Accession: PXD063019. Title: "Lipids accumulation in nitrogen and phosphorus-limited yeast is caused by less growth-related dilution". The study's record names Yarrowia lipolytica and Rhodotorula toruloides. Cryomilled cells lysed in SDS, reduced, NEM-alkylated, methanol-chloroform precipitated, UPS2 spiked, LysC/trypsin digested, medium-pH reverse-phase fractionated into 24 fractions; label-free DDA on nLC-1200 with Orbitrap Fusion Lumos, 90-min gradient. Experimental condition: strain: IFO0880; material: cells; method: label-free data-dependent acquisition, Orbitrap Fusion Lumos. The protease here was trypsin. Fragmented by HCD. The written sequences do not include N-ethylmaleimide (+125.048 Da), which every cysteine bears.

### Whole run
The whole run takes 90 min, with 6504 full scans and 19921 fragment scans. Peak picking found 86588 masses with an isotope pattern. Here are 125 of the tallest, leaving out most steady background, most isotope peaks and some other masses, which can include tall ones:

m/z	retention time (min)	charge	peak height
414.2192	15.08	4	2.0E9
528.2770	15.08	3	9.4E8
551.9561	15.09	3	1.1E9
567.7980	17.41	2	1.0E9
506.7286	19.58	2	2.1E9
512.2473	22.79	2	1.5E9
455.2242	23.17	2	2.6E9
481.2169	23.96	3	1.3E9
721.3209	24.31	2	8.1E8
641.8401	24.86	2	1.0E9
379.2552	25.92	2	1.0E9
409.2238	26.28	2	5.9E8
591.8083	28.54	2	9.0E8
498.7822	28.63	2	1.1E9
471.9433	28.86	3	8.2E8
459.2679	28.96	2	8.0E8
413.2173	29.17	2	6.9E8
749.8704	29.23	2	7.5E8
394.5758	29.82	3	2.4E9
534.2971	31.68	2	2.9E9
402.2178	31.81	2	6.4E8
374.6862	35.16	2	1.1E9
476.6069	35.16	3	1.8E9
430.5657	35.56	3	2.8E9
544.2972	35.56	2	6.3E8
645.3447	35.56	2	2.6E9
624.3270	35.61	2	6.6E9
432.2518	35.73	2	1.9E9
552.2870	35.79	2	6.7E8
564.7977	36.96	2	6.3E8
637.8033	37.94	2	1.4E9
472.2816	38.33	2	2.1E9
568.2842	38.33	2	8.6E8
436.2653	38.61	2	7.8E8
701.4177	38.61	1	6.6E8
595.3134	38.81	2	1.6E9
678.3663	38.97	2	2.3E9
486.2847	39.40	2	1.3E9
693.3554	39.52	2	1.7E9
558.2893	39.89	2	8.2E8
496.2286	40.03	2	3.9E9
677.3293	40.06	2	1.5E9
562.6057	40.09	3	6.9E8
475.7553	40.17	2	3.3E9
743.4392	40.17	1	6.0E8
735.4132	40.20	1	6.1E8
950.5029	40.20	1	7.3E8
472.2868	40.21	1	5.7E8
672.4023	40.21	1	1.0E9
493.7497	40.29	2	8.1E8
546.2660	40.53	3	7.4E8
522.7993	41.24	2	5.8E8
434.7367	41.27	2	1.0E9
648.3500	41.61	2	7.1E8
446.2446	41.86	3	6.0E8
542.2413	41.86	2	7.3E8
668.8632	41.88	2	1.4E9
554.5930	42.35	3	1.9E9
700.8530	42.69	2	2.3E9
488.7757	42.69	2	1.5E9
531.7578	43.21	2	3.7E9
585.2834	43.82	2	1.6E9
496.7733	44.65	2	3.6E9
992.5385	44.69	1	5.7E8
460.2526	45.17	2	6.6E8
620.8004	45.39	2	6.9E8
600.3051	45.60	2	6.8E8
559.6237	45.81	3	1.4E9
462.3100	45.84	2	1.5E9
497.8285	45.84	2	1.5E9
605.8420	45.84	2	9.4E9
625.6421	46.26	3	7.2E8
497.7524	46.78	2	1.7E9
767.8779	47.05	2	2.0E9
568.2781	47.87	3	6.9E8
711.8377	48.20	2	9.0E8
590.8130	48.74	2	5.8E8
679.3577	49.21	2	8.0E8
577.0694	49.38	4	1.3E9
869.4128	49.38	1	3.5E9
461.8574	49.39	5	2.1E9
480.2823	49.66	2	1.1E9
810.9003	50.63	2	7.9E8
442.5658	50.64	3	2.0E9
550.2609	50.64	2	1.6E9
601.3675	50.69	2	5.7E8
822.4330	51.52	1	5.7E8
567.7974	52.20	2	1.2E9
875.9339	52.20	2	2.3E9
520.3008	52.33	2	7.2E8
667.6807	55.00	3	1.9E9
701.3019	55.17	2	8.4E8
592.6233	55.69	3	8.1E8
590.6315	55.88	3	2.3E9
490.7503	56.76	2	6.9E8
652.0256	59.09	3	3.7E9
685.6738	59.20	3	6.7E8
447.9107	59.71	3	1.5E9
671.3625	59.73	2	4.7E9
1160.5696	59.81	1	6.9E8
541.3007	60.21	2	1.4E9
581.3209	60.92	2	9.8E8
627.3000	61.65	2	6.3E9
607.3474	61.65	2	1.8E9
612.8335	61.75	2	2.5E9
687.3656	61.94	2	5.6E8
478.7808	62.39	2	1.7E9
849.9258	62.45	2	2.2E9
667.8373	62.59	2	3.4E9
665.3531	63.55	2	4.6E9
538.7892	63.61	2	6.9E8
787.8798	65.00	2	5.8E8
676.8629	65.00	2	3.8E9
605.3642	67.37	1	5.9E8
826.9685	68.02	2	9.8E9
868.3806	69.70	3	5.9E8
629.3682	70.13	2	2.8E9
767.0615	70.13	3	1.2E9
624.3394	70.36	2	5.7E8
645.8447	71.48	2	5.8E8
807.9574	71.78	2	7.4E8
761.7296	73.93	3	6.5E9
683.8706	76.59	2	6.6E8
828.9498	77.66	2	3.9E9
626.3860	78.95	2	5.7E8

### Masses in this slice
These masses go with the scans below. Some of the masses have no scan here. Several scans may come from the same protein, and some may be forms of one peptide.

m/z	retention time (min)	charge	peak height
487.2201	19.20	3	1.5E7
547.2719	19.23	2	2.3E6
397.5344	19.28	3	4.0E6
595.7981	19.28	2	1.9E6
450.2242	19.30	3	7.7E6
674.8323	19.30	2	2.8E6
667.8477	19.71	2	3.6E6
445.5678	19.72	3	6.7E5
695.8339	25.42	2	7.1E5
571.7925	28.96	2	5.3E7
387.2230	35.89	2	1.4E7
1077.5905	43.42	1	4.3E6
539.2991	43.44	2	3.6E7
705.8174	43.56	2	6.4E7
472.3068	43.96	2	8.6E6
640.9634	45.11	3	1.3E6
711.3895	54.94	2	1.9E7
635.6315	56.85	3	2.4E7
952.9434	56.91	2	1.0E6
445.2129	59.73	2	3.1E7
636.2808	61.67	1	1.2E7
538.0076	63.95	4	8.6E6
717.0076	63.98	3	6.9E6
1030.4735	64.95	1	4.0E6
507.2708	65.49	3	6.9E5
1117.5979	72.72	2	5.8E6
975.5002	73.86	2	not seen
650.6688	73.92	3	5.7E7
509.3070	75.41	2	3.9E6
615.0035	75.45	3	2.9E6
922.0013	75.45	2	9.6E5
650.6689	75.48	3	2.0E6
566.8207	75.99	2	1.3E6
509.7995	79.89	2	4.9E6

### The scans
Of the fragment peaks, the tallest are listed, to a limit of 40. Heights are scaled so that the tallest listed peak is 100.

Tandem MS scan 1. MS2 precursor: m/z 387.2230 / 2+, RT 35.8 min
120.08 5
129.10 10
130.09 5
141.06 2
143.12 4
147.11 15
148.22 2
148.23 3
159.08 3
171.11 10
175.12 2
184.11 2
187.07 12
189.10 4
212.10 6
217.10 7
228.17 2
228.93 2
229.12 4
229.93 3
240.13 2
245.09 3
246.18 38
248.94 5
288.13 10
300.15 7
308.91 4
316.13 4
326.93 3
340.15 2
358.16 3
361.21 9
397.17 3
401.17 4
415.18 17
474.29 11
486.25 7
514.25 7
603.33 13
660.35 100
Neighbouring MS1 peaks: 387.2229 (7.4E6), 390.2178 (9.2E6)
Candidate: IGELDVK [tentative, 60%]; else LGEIDVK [doubtful, 35%]
Source protein: hydroxyacylglutathione hydrolase (AAT19DRAFT_13041, A0A2T0ADD4)
Explained peaks under the best match:
147.11: y1+
246.18: y2+
361.21: y3+
474.29: y4+
603.33: y5+
660.35: y6+
171.11: b2+
300.15: b3+
129.10: y1-H2O+
130.09: y1-NH3+
228.17: y2-H2O+
143.12: a2+
159.08: internal GE-CO
187.07: internal GE
229.12: internal LD
340.15: internal ELD-H2O
358.16: internal ELD
415.18: internal GELD

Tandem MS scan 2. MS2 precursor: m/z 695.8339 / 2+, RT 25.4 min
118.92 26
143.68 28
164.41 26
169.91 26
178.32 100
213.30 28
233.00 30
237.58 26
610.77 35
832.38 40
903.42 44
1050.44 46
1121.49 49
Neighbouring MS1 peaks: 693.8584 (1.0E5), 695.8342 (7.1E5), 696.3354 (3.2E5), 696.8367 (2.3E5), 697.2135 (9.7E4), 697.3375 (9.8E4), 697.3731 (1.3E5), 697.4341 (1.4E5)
Candidate: GIVAM[Oxidation]ANSGPDTNK [fairly confident, 90%]
Source protein: Peptidyl-prolyl cis-trans isomerase (AAT19DRAFT_15924, A0A2T0A572)
Explained peaks:
832.38: y8+
903.42: y9+
1050.44: y10+
1121.49: y11+
610.77: y12++

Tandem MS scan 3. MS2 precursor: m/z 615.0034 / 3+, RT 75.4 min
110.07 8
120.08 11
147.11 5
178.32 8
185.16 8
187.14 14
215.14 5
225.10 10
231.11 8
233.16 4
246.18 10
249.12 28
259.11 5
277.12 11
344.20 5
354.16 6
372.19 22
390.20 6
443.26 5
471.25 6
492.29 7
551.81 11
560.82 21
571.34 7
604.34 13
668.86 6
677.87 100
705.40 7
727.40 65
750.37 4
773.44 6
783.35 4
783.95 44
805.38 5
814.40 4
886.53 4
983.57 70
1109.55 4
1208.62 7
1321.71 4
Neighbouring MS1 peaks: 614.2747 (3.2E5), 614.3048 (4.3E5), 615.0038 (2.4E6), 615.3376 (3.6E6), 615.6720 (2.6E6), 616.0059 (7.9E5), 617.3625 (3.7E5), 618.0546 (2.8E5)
Candidate: EFLVFSHPITTPVEVK [confident, 99%]
Source protein: DUF3074 domain-containing protein (FGENESH: predicted gene_1.642, A0A0K3CCC2)
Explained peaks:
147.11: y1+
246.18: y2+
571.34: y5+
773.44: y7+
886.53: y8+
983.57: y9+
492.29: y9++
560.82: y10++
604.34: y11++
677.87: y12++
727.40: y13++
783.95: y14++
277.12: b2+
390.20: b3+
551.81: y10-H2O++
259.11: b2-H2O+
372.19: b3-H2O+
249.12: a2+
187.14: internal IT-CO
215.14: internal IT
225.10: internal SH
110.07: H immonium
120.08: F immonium

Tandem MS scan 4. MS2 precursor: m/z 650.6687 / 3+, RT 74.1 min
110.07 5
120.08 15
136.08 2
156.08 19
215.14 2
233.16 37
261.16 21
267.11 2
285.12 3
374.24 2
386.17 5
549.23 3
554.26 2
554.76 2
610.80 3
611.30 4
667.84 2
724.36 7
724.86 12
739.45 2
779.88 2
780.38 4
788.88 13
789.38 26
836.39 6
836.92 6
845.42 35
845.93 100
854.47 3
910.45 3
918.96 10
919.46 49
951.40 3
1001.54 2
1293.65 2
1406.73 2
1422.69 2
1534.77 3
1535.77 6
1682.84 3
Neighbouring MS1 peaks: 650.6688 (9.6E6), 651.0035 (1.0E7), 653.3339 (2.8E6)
Candidate: IFLENIIRDSVTYTEH [confident, 99%]
Source protein: Histone H4 (Rt10032_c06g2727, A0A511KE98)
Explained peaks:
156.08: y1+
285.12: y2+
386.17: y3+
549.23: y4+
951.40: y8+
554.26: y9++
610.80: y10++
724.36: y12++
788.88: y13++
845.42: y14++
918.96: y15++
261.16: b2+
374.24: b3+
267.11: y2-H2O+
779.88: y13-H2O++
780.38: y13-NH3++
836.92: y14-NH3++
910.45: y15-NH3++
233.16: a2+
110.07: H immonium
120.08: F immonium
136.08: Y immonium
554.76: y9++ M+1
611.30: y10++ M+1

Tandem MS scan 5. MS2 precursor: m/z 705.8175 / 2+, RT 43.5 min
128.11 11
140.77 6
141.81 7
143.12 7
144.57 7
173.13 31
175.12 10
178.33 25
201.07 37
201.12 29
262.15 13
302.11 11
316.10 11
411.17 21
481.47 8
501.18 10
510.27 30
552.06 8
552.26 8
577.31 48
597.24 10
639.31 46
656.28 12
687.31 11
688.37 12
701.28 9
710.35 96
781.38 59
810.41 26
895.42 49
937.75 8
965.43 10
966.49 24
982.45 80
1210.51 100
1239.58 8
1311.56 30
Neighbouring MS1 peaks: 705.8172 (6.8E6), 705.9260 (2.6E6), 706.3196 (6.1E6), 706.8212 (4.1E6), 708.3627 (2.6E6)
Candidate: VTCSNAAETFSR [confident, 99%]
Source protein: MARVEL domain-containing protein (FGENESH: predicted gene_7.428, A0A0K3CHR8)
Explained peaks:
175.12: y1+
262.15: y2+
510.27: y4+
639.31: y5+
710.35: y6+
781.38: y7+
895.42: y8+
982.45: y9+
1210.51: y10+
1311.56: y11+
656.28: y11++
201.12: b2+
701.28: b6+
965.43: y9-NH3+
597.24: y10-NH3++
411.17: b3-H2O+
173.13: a2+
501.18: internal CSNA

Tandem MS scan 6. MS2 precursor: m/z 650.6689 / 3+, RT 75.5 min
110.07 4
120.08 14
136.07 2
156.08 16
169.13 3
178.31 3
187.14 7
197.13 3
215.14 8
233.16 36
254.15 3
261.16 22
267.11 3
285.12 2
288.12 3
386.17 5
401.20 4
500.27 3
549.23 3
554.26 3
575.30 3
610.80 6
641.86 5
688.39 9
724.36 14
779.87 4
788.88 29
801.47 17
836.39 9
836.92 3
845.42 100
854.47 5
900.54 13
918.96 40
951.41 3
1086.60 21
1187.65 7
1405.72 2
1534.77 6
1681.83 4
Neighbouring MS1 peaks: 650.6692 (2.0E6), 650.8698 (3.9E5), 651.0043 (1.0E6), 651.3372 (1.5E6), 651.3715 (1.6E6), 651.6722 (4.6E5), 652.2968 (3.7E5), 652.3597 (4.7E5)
Same precursor as scan 4. Shared peaks include that scan's y4+, y8+, y9++, y10++, y12++, y13++, y14++ and y15++.
Candidate: IFLENIIRDSVTYTEH [confident, 99%]
Source protein: Histone H4 (Rt10032_c06g2727, A0A511KE98)
Explained peaks:
156.08: y1+
285.12: y2+
386.17: y3+
549.23: y4+
951.41: y8+
554.26: y9++
610.80: y10++
724.36: y12++
788.88: y13++
845.42: y14++
918.96: y15++
261.16: b2+
267.11: y2-H2O+
779.87: y13-H2O++
641.86: b11-H2O++
233.16: a2+
110.07: H immonium
120.08: F immonium
136.07: Y immonium

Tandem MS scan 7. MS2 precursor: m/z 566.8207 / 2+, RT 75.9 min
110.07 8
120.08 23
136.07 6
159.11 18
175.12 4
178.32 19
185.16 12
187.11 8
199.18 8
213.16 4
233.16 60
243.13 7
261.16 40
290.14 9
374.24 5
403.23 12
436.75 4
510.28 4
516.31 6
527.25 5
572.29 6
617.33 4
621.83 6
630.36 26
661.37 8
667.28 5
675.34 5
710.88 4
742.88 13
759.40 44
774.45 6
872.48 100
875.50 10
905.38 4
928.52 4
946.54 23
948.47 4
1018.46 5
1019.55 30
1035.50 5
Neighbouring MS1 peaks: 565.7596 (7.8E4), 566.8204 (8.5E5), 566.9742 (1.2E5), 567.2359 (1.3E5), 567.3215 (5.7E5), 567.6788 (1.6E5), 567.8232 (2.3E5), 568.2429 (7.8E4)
Relative to scan 4, the neutral mass is about 817.36 Da lighter. The peaks in common include scan 4's b2+ and b3+. Moved by the same mass, divided by the ion's charge: that scan's y14++ to 436.75 (y7++ here), y15++ to 510.28 (y8++ here).
Candidate: IFLENIIRD [confident, 99%]
Source protein: Histone H4 (Rt10032_c06g2727, A0A511KE98)
Explained peaks:
290.14: y2+
403.23: y3+
516.31: y4+
630.36: y5+
759.40: y6+
872.48: y7+
436.75: y7++
1019.55: y8+
510.28: y8++
261.16: b2+
374.24: b3+
617.33: b5+
233.16: a2+
243.13: internal LE
120.08: F immonium

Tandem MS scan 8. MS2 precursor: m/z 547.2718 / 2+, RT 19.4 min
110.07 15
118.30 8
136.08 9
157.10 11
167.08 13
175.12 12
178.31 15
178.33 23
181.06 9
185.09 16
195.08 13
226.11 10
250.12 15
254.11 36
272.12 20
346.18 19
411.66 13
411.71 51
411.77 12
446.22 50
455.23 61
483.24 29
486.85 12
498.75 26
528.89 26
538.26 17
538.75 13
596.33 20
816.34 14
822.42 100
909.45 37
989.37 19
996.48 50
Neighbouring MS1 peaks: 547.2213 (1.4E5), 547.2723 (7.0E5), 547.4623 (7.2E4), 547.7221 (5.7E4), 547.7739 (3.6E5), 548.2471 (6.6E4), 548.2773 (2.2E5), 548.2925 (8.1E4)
Candidate: PSSPEIHGNR [confident, 99%]
Source protein: RHTO0S07e02872g1_1 (RHTO0S_07e02872g, A0A061AYE0)
Explained peaks:
175.12: y1+
346.18: y3+
483.24: y4+
596.33: y5+
822.42: y7+
411.71: y7++
909.45: y8+
455.23: y8++
996.48: y9+
498.75: y9++
185.09: b2+
272.12: b3+
446.22: y8-H2O++
167.08: b2-H2O+
254.11: b3-H2O+
157.10: a2+
538.26: prec-H2O++
538.75: prec-NH3++
110.07: H immonium

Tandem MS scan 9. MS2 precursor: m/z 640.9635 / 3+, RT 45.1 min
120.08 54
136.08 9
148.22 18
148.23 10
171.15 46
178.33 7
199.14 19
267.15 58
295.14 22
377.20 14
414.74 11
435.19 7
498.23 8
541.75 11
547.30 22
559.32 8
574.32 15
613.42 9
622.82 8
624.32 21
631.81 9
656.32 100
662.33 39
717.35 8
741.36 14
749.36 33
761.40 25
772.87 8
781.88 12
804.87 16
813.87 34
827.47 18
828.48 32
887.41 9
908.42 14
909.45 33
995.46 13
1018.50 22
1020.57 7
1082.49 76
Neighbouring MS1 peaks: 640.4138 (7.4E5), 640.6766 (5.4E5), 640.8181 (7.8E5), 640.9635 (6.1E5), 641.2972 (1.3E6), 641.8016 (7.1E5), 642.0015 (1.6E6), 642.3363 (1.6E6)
Candidate: FFEGEPQEM[Oxidation]HVALNEK [fairly confident, 90%]
Source protein: hydroxyacylglutathione hydrolase (AAT19DRAFT_13041, A0A2T0ADD4)
Explained peaks:
574.32: y5+
656.32: y11++
749.36: y13++
813.87: y14++
887.41: y15++
295.14: b2+
624.32: y11-CH4SO++
717.35: y13-CH4SO++
781.88: y14-CH4SO++
804.87: y14-H2O++
267.15: a2+
120.08: F immonium

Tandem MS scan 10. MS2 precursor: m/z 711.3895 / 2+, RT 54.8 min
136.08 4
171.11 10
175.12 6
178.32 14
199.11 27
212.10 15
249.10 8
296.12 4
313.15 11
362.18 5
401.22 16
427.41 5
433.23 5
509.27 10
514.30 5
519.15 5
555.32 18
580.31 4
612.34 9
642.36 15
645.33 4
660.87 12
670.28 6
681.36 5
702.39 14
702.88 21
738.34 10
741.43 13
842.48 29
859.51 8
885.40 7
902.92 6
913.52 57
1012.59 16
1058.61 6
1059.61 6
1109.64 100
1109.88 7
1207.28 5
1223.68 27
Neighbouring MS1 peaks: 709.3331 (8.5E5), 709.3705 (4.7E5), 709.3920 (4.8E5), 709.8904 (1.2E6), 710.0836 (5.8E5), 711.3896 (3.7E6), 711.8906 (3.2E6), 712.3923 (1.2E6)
Candidate: TPNPVATVQLPER [confident, 99%]
Source protein: PolyA+ RNA export (AAT19DRAFT_8720, A0A2T0AI38)
Explained peaks:
175.12: y1+
401.22: y3+
514.30: y4+
642.36: y5+
741.43: y6+
842.48: y7+
913.52: y8+
1012.59: y9+
1109.64: y10+
555.32: y10++
1223.68: y11+
612.34: y11++
660.87: y12++
199.11: b2+
313.15: b3+
509.27: b5+
580.31: b6+
681.36: b7+
296.12: b3-NH3+
171.11: a2+
702.39: prec-H2O++
702.88: prec-NH3++
212.10: internal PN

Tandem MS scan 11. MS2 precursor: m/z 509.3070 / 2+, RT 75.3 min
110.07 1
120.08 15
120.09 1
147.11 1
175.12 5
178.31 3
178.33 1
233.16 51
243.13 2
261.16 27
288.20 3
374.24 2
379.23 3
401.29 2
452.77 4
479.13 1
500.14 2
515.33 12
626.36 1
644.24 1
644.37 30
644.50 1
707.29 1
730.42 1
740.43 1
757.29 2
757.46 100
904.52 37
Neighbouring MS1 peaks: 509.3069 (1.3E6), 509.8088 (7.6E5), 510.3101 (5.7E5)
Compared with scan 7, the neutral mass is about 115.03 Da lighter. Recurring here: scan 7's b2+ and b3+. Moved by the same mass: that scan's y2+ to 175.12 (y1+ here), y3+ to 288.20 (y2+ here), y4+ to 401.29 (y3+ here), y5+ to 515.33 (y4+ here), y6+ to 644.37 (y5+ here).
Candidate: IFLENIIR [confident, 99%]
Source protein: Histone H4 (Rt10032_c06g2727, A0A511KE98)
Explained peaks:
175.12: y1+
288.20: y2+
401.29: y3+
515.33: y4+
644.37: y5+
757.46: y6+
379.23: y6++
904.52: y7+
452.77: y7++
261.16: b2+
374.24: b3+
730.42: b6+
626.36: y5-H2O+
740.43: y6-NH3+
233.16: a2+
243.13: internal LE
120.08: F immonium

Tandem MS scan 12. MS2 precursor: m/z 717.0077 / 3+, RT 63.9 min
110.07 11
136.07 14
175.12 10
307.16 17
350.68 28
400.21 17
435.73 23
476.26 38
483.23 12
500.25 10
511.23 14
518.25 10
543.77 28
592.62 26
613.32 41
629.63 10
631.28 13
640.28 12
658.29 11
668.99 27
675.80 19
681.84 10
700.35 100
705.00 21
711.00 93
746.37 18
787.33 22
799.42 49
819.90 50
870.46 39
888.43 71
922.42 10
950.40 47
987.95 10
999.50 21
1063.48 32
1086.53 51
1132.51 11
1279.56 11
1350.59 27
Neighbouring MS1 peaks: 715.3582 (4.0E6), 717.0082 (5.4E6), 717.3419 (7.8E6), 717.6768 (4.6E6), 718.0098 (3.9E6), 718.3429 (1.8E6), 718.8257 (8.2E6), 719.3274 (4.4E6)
Candidate: GSTQHFEYISEAVSHGLMR [confident, 99%]
Source protein: 6,7-dimethyl-8-ribityllumazine synthase (Rt10032_c06g2597, A0A511KDX7)
Explained peaks:
175.12: y1+
476.26: y4+
613.32: y5+
307.16: y5++
700.35: y6+
350.68: y6++
799.42: y7+
400.21: y7++
870.46: y8+
435.73: y8++
999.50: y9+
500.25: y9++
1086.53: y10+
543.77: y10++
681.84: y12++
746.37: y13++
819.90: y14++
888.43: y15++
668.99: y17+++
511.23: b5+
658.29: b6+
787.33: b7+
950.40: b8+
1063.48: b9+
1279.56: b11+
640.28: b11++
1350.59: b12+
675.80: b12++
987.95: b18++
1132.51: b10-H2O+
631.28: b11-H2O++
483.23: a5+
711.00: prec-H2O+++
110.07: H immonium
136.07: Y immonium

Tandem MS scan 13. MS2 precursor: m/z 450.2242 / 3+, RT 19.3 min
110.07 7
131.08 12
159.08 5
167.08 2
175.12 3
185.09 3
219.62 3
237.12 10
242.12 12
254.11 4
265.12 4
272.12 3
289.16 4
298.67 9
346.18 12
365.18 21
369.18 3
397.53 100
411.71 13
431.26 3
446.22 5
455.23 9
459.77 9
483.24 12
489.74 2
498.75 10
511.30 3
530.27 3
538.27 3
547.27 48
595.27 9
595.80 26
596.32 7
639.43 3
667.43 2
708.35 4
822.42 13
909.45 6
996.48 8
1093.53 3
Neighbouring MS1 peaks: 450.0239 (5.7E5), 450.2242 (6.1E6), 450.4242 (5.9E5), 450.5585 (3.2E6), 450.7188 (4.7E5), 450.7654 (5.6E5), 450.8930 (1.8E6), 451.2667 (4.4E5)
Relative to scan 8, the neutral mass is about 255.12 Da heavier. The peaks in common include that scan's y4+, y5+, y7+, y7++, y8+, y8++, y9+ and y9++.
Candidate: SAPPSSPEIHGNR [confident, 99%]
Source protein: RHTO0S07e02872g1_1 (RHTO0S_07e02872g, A0A061AYE0)
Explained peaks:
175.12: y1+
289.16: y2+
346.18: y3+
483.24: y4+
242.12: y4++
596.32: y5+
298.67: y5++
822.42: y7+
411.71: y7++
909.45: y8+
455.23: y8++
996.48: y9+
498.75: y9++
1093.53: y10+
547.27: y10++
365.18: y10+++
595.80: y11++
397.53: y11+++
159.08: b2+
446.22: y8-H2O++
489.74: y9-H2O++
538.27: y10-H2O++
131.08: a2+
167.08: internal PS-H2O
185.09: internal PS
254.11: internal PSS-H2O
272.12: internal PSS
369.18: internal PPSS
595.27: internal PPSSPE
110.07: H immonium

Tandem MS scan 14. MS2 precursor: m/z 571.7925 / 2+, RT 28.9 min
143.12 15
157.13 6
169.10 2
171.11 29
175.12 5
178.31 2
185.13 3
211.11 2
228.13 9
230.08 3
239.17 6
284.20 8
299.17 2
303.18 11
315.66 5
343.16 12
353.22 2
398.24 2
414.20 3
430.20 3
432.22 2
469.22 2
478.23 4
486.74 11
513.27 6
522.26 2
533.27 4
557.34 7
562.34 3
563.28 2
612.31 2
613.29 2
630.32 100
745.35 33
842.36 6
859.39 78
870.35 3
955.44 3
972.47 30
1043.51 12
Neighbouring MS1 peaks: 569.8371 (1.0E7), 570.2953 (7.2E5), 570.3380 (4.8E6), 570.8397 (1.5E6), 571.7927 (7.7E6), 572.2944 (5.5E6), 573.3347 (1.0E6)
Candidate: VAINDPTEQR [confident, 99%]
Source protein: Tyrosine aminotransferase (AAT19DRAFT_16065, A0A2T0A5M2)
Explained peaks:
175.12: y1+
303.18: y2+
432.22: y3+
533.27: y4+
630.32: y5+
315.66: y5++
745.35: y6+
859.39: y7+
430.20: y7++
972.47: y8+
486.74: y8++
1043.51: y9+
522.26: y9++
171.11: b2+
284.20: b3+
398.24: b4+
513.27: b5+
612.31: y5-H2O+
613.29: y5-NH3+
842.36: y7-NH3+
955.44: y8-NH3+
478.23: y8-NH3++
143.12: a2+
563.28: prec-NH3++
157.13: internal AI-CO
185.13: internal AI
228.13: internal IN
230.08: internal ND
299.17: internal AIN
343.16: internal IND
414.20: internal AIND

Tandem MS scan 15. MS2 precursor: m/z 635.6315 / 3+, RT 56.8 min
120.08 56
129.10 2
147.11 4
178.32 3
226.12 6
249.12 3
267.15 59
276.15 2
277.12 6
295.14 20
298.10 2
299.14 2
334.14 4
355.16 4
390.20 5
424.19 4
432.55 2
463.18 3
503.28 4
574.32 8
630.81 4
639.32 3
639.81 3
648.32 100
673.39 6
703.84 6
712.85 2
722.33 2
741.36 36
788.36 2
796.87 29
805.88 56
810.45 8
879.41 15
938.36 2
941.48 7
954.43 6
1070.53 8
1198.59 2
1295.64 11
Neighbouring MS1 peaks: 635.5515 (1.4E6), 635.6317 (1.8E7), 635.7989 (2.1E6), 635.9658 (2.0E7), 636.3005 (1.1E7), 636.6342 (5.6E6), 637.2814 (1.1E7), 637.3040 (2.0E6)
Against scan 9, the neutral mass is about 16.00 Da lighter. The peaks in common include scan 9's b2+ and y5+. Shifted by that mass, divided by the ion's charge: scan 9's y11++ to 648.32, y13++ to 741.36, y14++ to 805.88, y15++ to 879.41.
Candidate: FFEGEPQEMHVALNEK [confident, 99%]
Source protein: hydroxyacylglutathione hydrolase (AAT19DRAFT_13041, A0A2T0ADD4)
Explained peaks:
147.11: y1+
276.15: y2+
390.20: y3+
503.28: y4+
574.32: y5+
673.39: y6+
810.45: y7+
941.48: y8+
1070.53: y9+
1198.59: y10+
1295.64: y11+
648.32: y11++
712.85: y12++
741.36: y13++
805.88: y14++
879.41: y15++
295.14: b2+
424.19: b3+
129.10: y1-H2O+
639.32: y11-H2O++
639.81: y11-NH3++
703.84: y12-H2O++
796.87: y14-H2O++
267.15: a2+
226.12: internal PQ
249.12: internal FE-CO
277.12: internal FE
334.14: internal FEG
355.16: internal EPQ
463.18: internal FEGE
722.33: internal PQEMHV
120.08: F immonium

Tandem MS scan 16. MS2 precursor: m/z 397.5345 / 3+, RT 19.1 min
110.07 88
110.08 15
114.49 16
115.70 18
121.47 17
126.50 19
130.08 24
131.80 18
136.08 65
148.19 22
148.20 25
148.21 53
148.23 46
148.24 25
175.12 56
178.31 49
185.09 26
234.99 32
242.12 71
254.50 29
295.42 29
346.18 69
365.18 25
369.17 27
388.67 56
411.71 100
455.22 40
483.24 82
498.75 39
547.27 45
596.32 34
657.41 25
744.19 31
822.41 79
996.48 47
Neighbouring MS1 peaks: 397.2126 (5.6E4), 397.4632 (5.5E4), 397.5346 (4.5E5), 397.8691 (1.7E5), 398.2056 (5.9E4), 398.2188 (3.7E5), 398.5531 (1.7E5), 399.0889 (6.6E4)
Against scan 8, the neutral mass is about 97.05 Da heavier. Recurring here: that scan's y3+, y4+, y5+, y7+, y7++, y8++, y9+ and y9++. Moved by the same mass: scan 8's b3+ to 369.17 (b4+ here).
Candidate: PPSSPEIHGNR [confident, 99%]
Source protein: RHTO0S07e02872g1_1 (RHTO0S_07e02872g, A0A061AYE0)
Explained peaks:
175.12: y1+
346.18: y3+
483.24: y4+
242.12: y4++
596.32: y5+
822.41: y7+
411.71: y7++
455.22: y8++
996.48: y9+
498.75: y9++
547.27: y10++
365.18: y10+++
369.17: b4+
185.09: internal PS
110.07: H immonium

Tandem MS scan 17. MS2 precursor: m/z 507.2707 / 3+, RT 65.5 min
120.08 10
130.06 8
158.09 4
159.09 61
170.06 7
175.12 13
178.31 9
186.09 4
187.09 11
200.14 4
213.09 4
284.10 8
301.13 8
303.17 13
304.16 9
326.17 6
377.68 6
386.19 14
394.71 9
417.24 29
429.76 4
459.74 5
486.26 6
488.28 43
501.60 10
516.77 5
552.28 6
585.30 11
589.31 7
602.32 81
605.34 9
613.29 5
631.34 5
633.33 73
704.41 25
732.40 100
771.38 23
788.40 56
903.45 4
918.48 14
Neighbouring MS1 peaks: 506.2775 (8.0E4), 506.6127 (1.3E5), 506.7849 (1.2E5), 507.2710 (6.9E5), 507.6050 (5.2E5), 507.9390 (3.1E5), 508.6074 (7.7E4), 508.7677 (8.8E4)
Candidate: IRDTFVWNALER [confident, 99%]
Source protein: FGENESH: predicted gene_12.163 protein (FGENESH: predicted gene_12.163, A0A0K3CN73)
Explained peaks:
175.12: y1+
304.16: y2+
417.24: y3+
488.28: y4+
602.32: y5+
788.40: y6+
394.71: y6++
486.26: b4+
633.33: b5+
732.40: b6+
918.48: b7+
459.74: b7++
516.77: b8++
552.28: b9++
158.09: y1-NH3+
585.30: y5-NH3+
771.38: y6-NH3+
386.19: y6-NH3++
605.34: a5+
704.41: a6+
501.60: prec-NH3+++
186.09: internal NA
301.13: internal WN
120.08: F immonium
159.09: W immonium

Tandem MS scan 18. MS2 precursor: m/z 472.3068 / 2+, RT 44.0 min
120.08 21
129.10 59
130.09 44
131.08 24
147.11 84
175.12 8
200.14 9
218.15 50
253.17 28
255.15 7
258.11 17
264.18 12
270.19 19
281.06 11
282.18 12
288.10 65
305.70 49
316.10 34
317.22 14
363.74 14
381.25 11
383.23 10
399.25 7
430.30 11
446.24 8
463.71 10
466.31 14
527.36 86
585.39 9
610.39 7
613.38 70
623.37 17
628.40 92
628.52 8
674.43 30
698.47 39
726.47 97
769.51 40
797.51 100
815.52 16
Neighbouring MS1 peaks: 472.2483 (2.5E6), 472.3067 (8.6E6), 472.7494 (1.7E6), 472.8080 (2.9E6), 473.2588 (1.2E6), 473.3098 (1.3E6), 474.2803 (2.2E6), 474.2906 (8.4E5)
Candidate: LRPVFLAK [leaning, 75%]
Source protein: RHTO0S11e03730g1_1 (RHTO0S_11e03730g, A0A061BCY4), if the peptide is right
Explained peaks:
147.11: y1+
218.15: y2+
674.43: y6+
270.19: b2+
466.31: b4+
613.38: b5+
726.47: b6+
363.74: b6++
797.51: b7+
399.25: b7++
129.10: y1-H2O+
130.09: y1-NH3+
200.14: y2-H2O+
253.17: b2-NH3+
585.39: a5+
698.47: a6+
769.51: a7+
120.08: F immonium
Another precursor seems to contribute: SCTPIAVK/2 at m/z 472.25, with b2+ 316.10, y3+ 317.22, y4+ 430.30, y5+ 527.36, y6+ 628.40

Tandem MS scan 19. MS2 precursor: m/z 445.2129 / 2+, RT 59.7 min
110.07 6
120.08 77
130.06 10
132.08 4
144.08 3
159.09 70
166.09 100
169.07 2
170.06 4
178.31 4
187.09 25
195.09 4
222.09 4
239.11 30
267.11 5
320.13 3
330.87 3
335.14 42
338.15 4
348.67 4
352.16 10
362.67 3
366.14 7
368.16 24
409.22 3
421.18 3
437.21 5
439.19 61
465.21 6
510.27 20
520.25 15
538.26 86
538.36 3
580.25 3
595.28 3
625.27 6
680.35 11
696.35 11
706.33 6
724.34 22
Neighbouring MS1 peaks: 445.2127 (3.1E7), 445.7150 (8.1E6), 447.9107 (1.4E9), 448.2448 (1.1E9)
Candidate: THEAVWF [confident, 98%]
Source protein: FGENESH: predicted gene_6.216 protein (FGENESH: predicted gene_6.216, A0A061B553)
Explained peaks:
166.09: y1+
352.16: y2+
239.11: b2+
368.16: b3+
439.19: b4+
538.26: b5+
724.34: b6+
362.67: b6++
421.18: b4-H2O+
520.25: b5-H2O+
706.33: b6-H2O+
510.27: a5+
696.35: a6+
267.11: internal HE
320.13: internal HEA-H2O
338.15: internal HEA
437.21: internal HEAV
110.07: H immonium
120.08: F immonium
159.09: W immonium

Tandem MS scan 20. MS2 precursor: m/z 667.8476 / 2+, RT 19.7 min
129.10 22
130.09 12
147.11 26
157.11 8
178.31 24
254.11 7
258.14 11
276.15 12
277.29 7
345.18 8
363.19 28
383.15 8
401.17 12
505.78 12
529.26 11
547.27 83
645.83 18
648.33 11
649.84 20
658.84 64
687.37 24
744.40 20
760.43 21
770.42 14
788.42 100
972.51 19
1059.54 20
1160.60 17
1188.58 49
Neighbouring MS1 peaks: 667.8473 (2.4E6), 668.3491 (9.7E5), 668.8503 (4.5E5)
Candidate: RSATASLTPSSEK [fairly confident, 90%]
Source protein: RHTO0S11e03730g1_1 (RHTO0S_11e03730g, A0A061BCY4)
Explained peaks:
147.11: y1+
276.15: y2+
363.19: y3+
547.27: y5+
648.33: y6+
687.37: b7+
788.42: b8+
972.51: b10+
1059.54: b11+
1188.58: b12+
129.10: y1-H2O+
130.09: y1-NH3+
258.14: y2-H2O+
345.18: y3-H2O+
529.26: y5-H2O+
770.42: b8-H2O+
760.43: a8+
658.84: prec-H2O++
401.17: internal PSSE

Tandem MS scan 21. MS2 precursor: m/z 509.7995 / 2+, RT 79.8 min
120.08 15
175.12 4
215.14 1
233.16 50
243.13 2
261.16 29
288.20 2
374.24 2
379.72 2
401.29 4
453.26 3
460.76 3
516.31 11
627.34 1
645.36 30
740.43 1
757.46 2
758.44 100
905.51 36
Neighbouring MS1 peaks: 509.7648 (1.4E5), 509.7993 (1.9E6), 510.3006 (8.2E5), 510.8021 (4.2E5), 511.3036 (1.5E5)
Relative to scan 11, the neutral mass is about 0.99 Da heavier. Recurring here: scan 11's b2+, b3+, y1+, y2+ and y3+. Moved by the same mass, divided by the ion's charge: that scan's y4+ to 516.31, y5+ to 645.36, y6+ to 758.44, y6++ to 379.72, y7+ to 905.51.
Candidate: IFLEN[Deamidated]IIR [confident, 99%]
Source protein: Histone H4 (Rt10032_c06g2727, A0A511KE98)
Explained peaks:
175.12: y1+
288.20: y2+
401.29: y3+
516.31: y4+
645.36: y5+
758.44: y6+
379.72: y6++
905.51: y7+
453.26: y7++
261.16: b2+
374.24: b3+
627.34: y5-H2O+
740.43: y6-H2O+
233.16: a2+
215.14: internal LE-CO
243.13: internal LE
120.08: F immonium

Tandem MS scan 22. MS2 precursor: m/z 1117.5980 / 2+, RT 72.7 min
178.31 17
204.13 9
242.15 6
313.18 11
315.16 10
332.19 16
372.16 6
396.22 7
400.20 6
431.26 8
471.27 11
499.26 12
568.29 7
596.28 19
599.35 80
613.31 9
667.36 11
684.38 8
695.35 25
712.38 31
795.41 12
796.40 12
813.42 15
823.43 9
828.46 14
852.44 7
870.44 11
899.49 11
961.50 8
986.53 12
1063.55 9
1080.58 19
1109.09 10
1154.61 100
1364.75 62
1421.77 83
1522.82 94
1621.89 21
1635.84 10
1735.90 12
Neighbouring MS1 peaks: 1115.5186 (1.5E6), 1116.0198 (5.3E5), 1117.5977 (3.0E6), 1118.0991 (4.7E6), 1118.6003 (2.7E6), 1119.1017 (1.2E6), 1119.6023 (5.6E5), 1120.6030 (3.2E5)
Candidate: AGLAWNVTGPLPASATQPAVQGK [confident, 99%]
Source protein: Tyrosine aminotransferase (AAT19DRAFT_16065, A0A2T0A5M2)
Explained peaks:
204.13: y2+
332.19: y3+
431.26: y4+
599.35: y6+
828.46: y8+
899.49: y9+
986.53: y10+
1154.61: y12+
1364.75: y14+
1421.77: y15+
1522.82: y16+
1621.89: y17+
961.50: y19++
242.15: b3+
313.18: b4+
499.26: b5+
613.31: b6+
712.38: b7+
813.42: b8+
870.44: b9+
1080.58: b11+
1635.84: b17+
315.16: y3-NH3+
596.28: b6-NH3+
695.35: b7-NH3+
795.41: b8-H2O+
796.40: b8-NH3+
852.44: b9-H2O+
1063.55: b11-NH3+
471.27: a5+
684.38: a7+
1109.09: prec-NH3++
372.16: internal AWN
396.22: internal QPAV
400.20: internal WNV

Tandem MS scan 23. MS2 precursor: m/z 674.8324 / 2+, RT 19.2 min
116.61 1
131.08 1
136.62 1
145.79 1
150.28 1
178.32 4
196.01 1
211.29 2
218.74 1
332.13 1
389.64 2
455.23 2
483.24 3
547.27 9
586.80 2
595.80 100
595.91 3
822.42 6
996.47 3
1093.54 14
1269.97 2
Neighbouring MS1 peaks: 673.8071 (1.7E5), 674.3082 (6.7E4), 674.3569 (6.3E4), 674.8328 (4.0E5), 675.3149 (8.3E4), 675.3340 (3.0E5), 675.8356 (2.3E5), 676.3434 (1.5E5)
Same neutral mass as scan 13, in a different charge state and at about the same time. The peaks in common include scan 13's y4+, y7+, y8++, y9+, y10+, y10++ and y11++.
Candidate: SAPPSSPEIHGNR [confident, 99%]
Source protein: RHTO0S07e02872g1_1 (RHTO0S_07e02872g, A0A061AYE0)
Explained peaks:
483.24: y4+
822.42: y7+
455.23: y8++
996.47: y9+
1093.54: y10+
547.27: y10++
595.80: y11++
586.80: y11-H2O++
131.08: a2+

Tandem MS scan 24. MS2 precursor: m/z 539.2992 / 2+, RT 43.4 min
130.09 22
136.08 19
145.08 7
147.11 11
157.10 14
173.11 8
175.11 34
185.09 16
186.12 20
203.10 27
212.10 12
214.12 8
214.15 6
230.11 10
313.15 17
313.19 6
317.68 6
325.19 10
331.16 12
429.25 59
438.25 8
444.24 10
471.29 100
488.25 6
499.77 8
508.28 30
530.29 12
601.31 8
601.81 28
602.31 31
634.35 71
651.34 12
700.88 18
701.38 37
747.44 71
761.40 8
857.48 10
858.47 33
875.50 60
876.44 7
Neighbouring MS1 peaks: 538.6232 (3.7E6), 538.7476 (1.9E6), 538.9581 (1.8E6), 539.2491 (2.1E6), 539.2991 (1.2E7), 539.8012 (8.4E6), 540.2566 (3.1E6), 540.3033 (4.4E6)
Candidate: TTQLYPNIK [confident, 99%]
Source protein: hydroxyacylglutathione hydrolase (AAT19DRAFT_13041, A0A2T0ADD4)
Explained peaks:
147.11: y1+
471.29: y4+
634.35: y5+
317.68: y5++
747.44: y6+
875.50: y7+
438.25: y7++
203.10: b2+
331.16: b3+
444.24: b4+
130.09: y1-NH3+
858.47: y7-NH3+
185.09: b2-H2O+
313.15: b3-H2O+
175.11: a2+
212.10: internal PN
230.11: internal TQ
325.19: internal PNI
488.25: internal LYPN
136.08: Y immonium

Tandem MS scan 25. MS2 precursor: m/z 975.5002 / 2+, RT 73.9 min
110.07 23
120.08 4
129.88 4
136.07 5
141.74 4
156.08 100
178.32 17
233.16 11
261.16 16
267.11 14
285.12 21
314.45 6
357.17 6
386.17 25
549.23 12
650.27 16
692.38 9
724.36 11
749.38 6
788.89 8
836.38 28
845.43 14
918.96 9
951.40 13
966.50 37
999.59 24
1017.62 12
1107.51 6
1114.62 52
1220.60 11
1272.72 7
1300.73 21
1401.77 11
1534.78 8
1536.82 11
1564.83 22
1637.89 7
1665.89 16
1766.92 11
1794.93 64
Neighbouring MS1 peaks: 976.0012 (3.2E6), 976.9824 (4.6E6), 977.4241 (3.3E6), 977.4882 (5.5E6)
The same neutral mass as scan 6, in a different charge state, but 2 min earlier. The peaks in common include scan 6's y2+, y3+, y4+, y8+, y12++, y13++, y14++ and y15++.
Candidate: IFLENIIRDSVTYTEH [confident, 99%]
Source protein: Histone H4 (Rt10032_c06g2727, A0A511KE98)
Explained peaks:
156.08: y1+
285.12: y2+
386.17: y3+
549.23: y4+
650.27: y5+
836.38: y7+
951.40: y8+
1107.51: y9+
1220.60: y10+
724.36: y12++
788.89: y13++
845.43: y14++
918.96: y15++
261.16: b2+
999.59: b8+
1114.62: b9+
1300.73: b11+
1401.77: b12+
1564.83: b13+
1665.89: b14+
1794.93: b15+
267.11: y2-H2O+
692.38: b12-H2O++
233.16: a2+
1637.89: a14+
1766.92: a15+
966.50: prec-H2O++
110.07: H immonium
120.08: F immonium
136.07: Y immonium

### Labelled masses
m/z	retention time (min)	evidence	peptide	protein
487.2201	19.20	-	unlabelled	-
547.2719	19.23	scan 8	PSSPEIHGNR	RHTO0S07e02872g1_1 (A0A061AYE0)
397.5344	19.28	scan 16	PPSSPEIHGNR	RHTO0S07e02872g1_1 (A0A061AYE0)
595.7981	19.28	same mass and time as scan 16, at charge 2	PPSSPEIHGNR	RHTO0S07e02872g1_1 (A0A061AYE0)
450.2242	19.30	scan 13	SAPPSSPEIHGNR	RHTO0S07e02872g1_1 (A0A061AYE0)
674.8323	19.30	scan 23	SAPPSSPEIHGNR	RHTO0S07e02872g1_1 (A0A061AYE0)
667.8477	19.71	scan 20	RSATASLTPSSEK	RHTO0S11e03730g1_1 (A0A061BCY4)
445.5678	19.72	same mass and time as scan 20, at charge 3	RSATASLTPSSEK	RHTO0S11e03730g1_1 (A0A061BCY4)
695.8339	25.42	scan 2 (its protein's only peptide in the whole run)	GIVAM[Oxidation]ANSGPDTNK	Peptidyl-prolyl cis-trans isomerase (A0A2T0A572) (rests on one peptide)
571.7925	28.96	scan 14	VAINDPTEQR	Tyrosine aminotransferase (A0A2T0A5M2)
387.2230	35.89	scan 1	IGELDVK (I or L uncertain)	hydroxyacylglutathione hydrolase (A0A2T0ADD4)
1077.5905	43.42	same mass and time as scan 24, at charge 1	TTQLYPNIK	hydroxyacylglutathione hydrolase (A0A2T0ADD4)
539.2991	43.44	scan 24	TTQLYPNIK	hydroxyacylglutathione hydrolase (A0A2T0ADD4)
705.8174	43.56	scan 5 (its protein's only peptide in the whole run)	VTCSNAAETFSR	MARVEL domain-containing protein (A0A0K3CHR8) (rests on one peptide)
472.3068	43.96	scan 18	LRPVFLAK (uncertain)	RHTO0S11e03730g1_1 (A0A061BCY4), if the peptide is right
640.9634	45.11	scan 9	FFEGEPQEM[Oxidation]HVALNEK	hydroxyacylglutathione hydrolase (A0A2T0ADD4)
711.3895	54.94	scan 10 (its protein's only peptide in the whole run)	TPNPVATVQLPER	PolyA+ RNA export (A0A2T0AI38) (rests on one peptide)
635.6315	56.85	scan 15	FFEGEPQEMHVALNEK	hydroxyacylglutathione hydrolase (A0A2T0ADD4)
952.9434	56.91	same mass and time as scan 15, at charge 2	FFEGEPQEMHVALNEK	hydroxyacylglutathione hydrolase (A0A2T0ADD4)
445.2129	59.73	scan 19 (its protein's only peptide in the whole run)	THEAVWF	FGENESH: predicted gene_6.216 protein (A0A061B553) (rests on one peptide)
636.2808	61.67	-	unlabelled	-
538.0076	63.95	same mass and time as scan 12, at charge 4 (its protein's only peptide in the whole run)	GSTQHFEYISEAVSHGLMR	6,7-dimethyl-8-ribityllumazine synthase (A0A511KDX7) (rests on one peptide)
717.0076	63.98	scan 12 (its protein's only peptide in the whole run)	GSTQHFEYISEAVSHGLMR	6,7-dimethyl-8-ribityllumazine synthase (A0A511KDX7) (rests on one peptide)
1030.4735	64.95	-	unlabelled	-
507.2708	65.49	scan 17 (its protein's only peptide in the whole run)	IRDTFVWNALER	FGENESH: predicted gene_12.163 protein (A0A0K3CN73) (rests on one peptide)
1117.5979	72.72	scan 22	AGLAWNVTGPLPASATQPAVQGK	Tyrosine aminotransferase (A0A2T0A5M2)
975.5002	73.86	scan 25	IFLENIIRDSVTYTEH	Histone H4 (A0A511KE98)
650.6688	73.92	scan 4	IFLENIIRDSVTYTEH	Histone H4 (A0A511KE98)
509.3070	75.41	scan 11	IFLENIIR	Histone H4 (A0A511KE98)
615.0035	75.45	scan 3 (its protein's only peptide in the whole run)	EFLVFSHPITTPVEVK	DUF3074 domain-containing protein (A0A0K3CCC2) (rests on one peptide)
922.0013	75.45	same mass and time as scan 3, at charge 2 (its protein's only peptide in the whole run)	EFLVFSHPITTPVEVK	DUF3074 domain-containing protein (A0A0K3CCC2) (rests on one peptide)
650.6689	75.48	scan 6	IFLENIIRDSVTYTEH	Histone H4 (A0A511KE98)
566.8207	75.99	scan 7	IFLENIIRD	Histone H4 (A0A511KE98)
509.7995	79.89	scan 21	IFLEN[Deamidated]IIR	Histone H4 (A0A511KE98)

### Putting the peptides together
- Scans 1, 9, 15 and 24: 3 peptides of hydroxyacylglutathione hydrolase (AAT19DRAFT_13041, A0A2T0ADD4). These scans cover residues 67-75, 98-104 and 144-159 of its 252 residues.
- Scans 4, 6, 7, 11, 21 and 25: 3 peptides of Histone H4 (Rt10032_c06g2727, A0A511KE98). These scans cover residues 607-622 of its 649 residues.
- Scans 8, 13, 16 and 23: 3 peptides of RHTO0S07e02872g1_1 (RHTO0S_07e02872g, A0A061AYE0). These scans cover residues 341-353 of its 382 residues.
- Scans 14 and 22: 2 peptides of Tyrosine aminotransferase (AAT19DRAFT_16065, A0A2T0A5M2). These scans cover residues 4-13 and 240-262 of its 450 residues.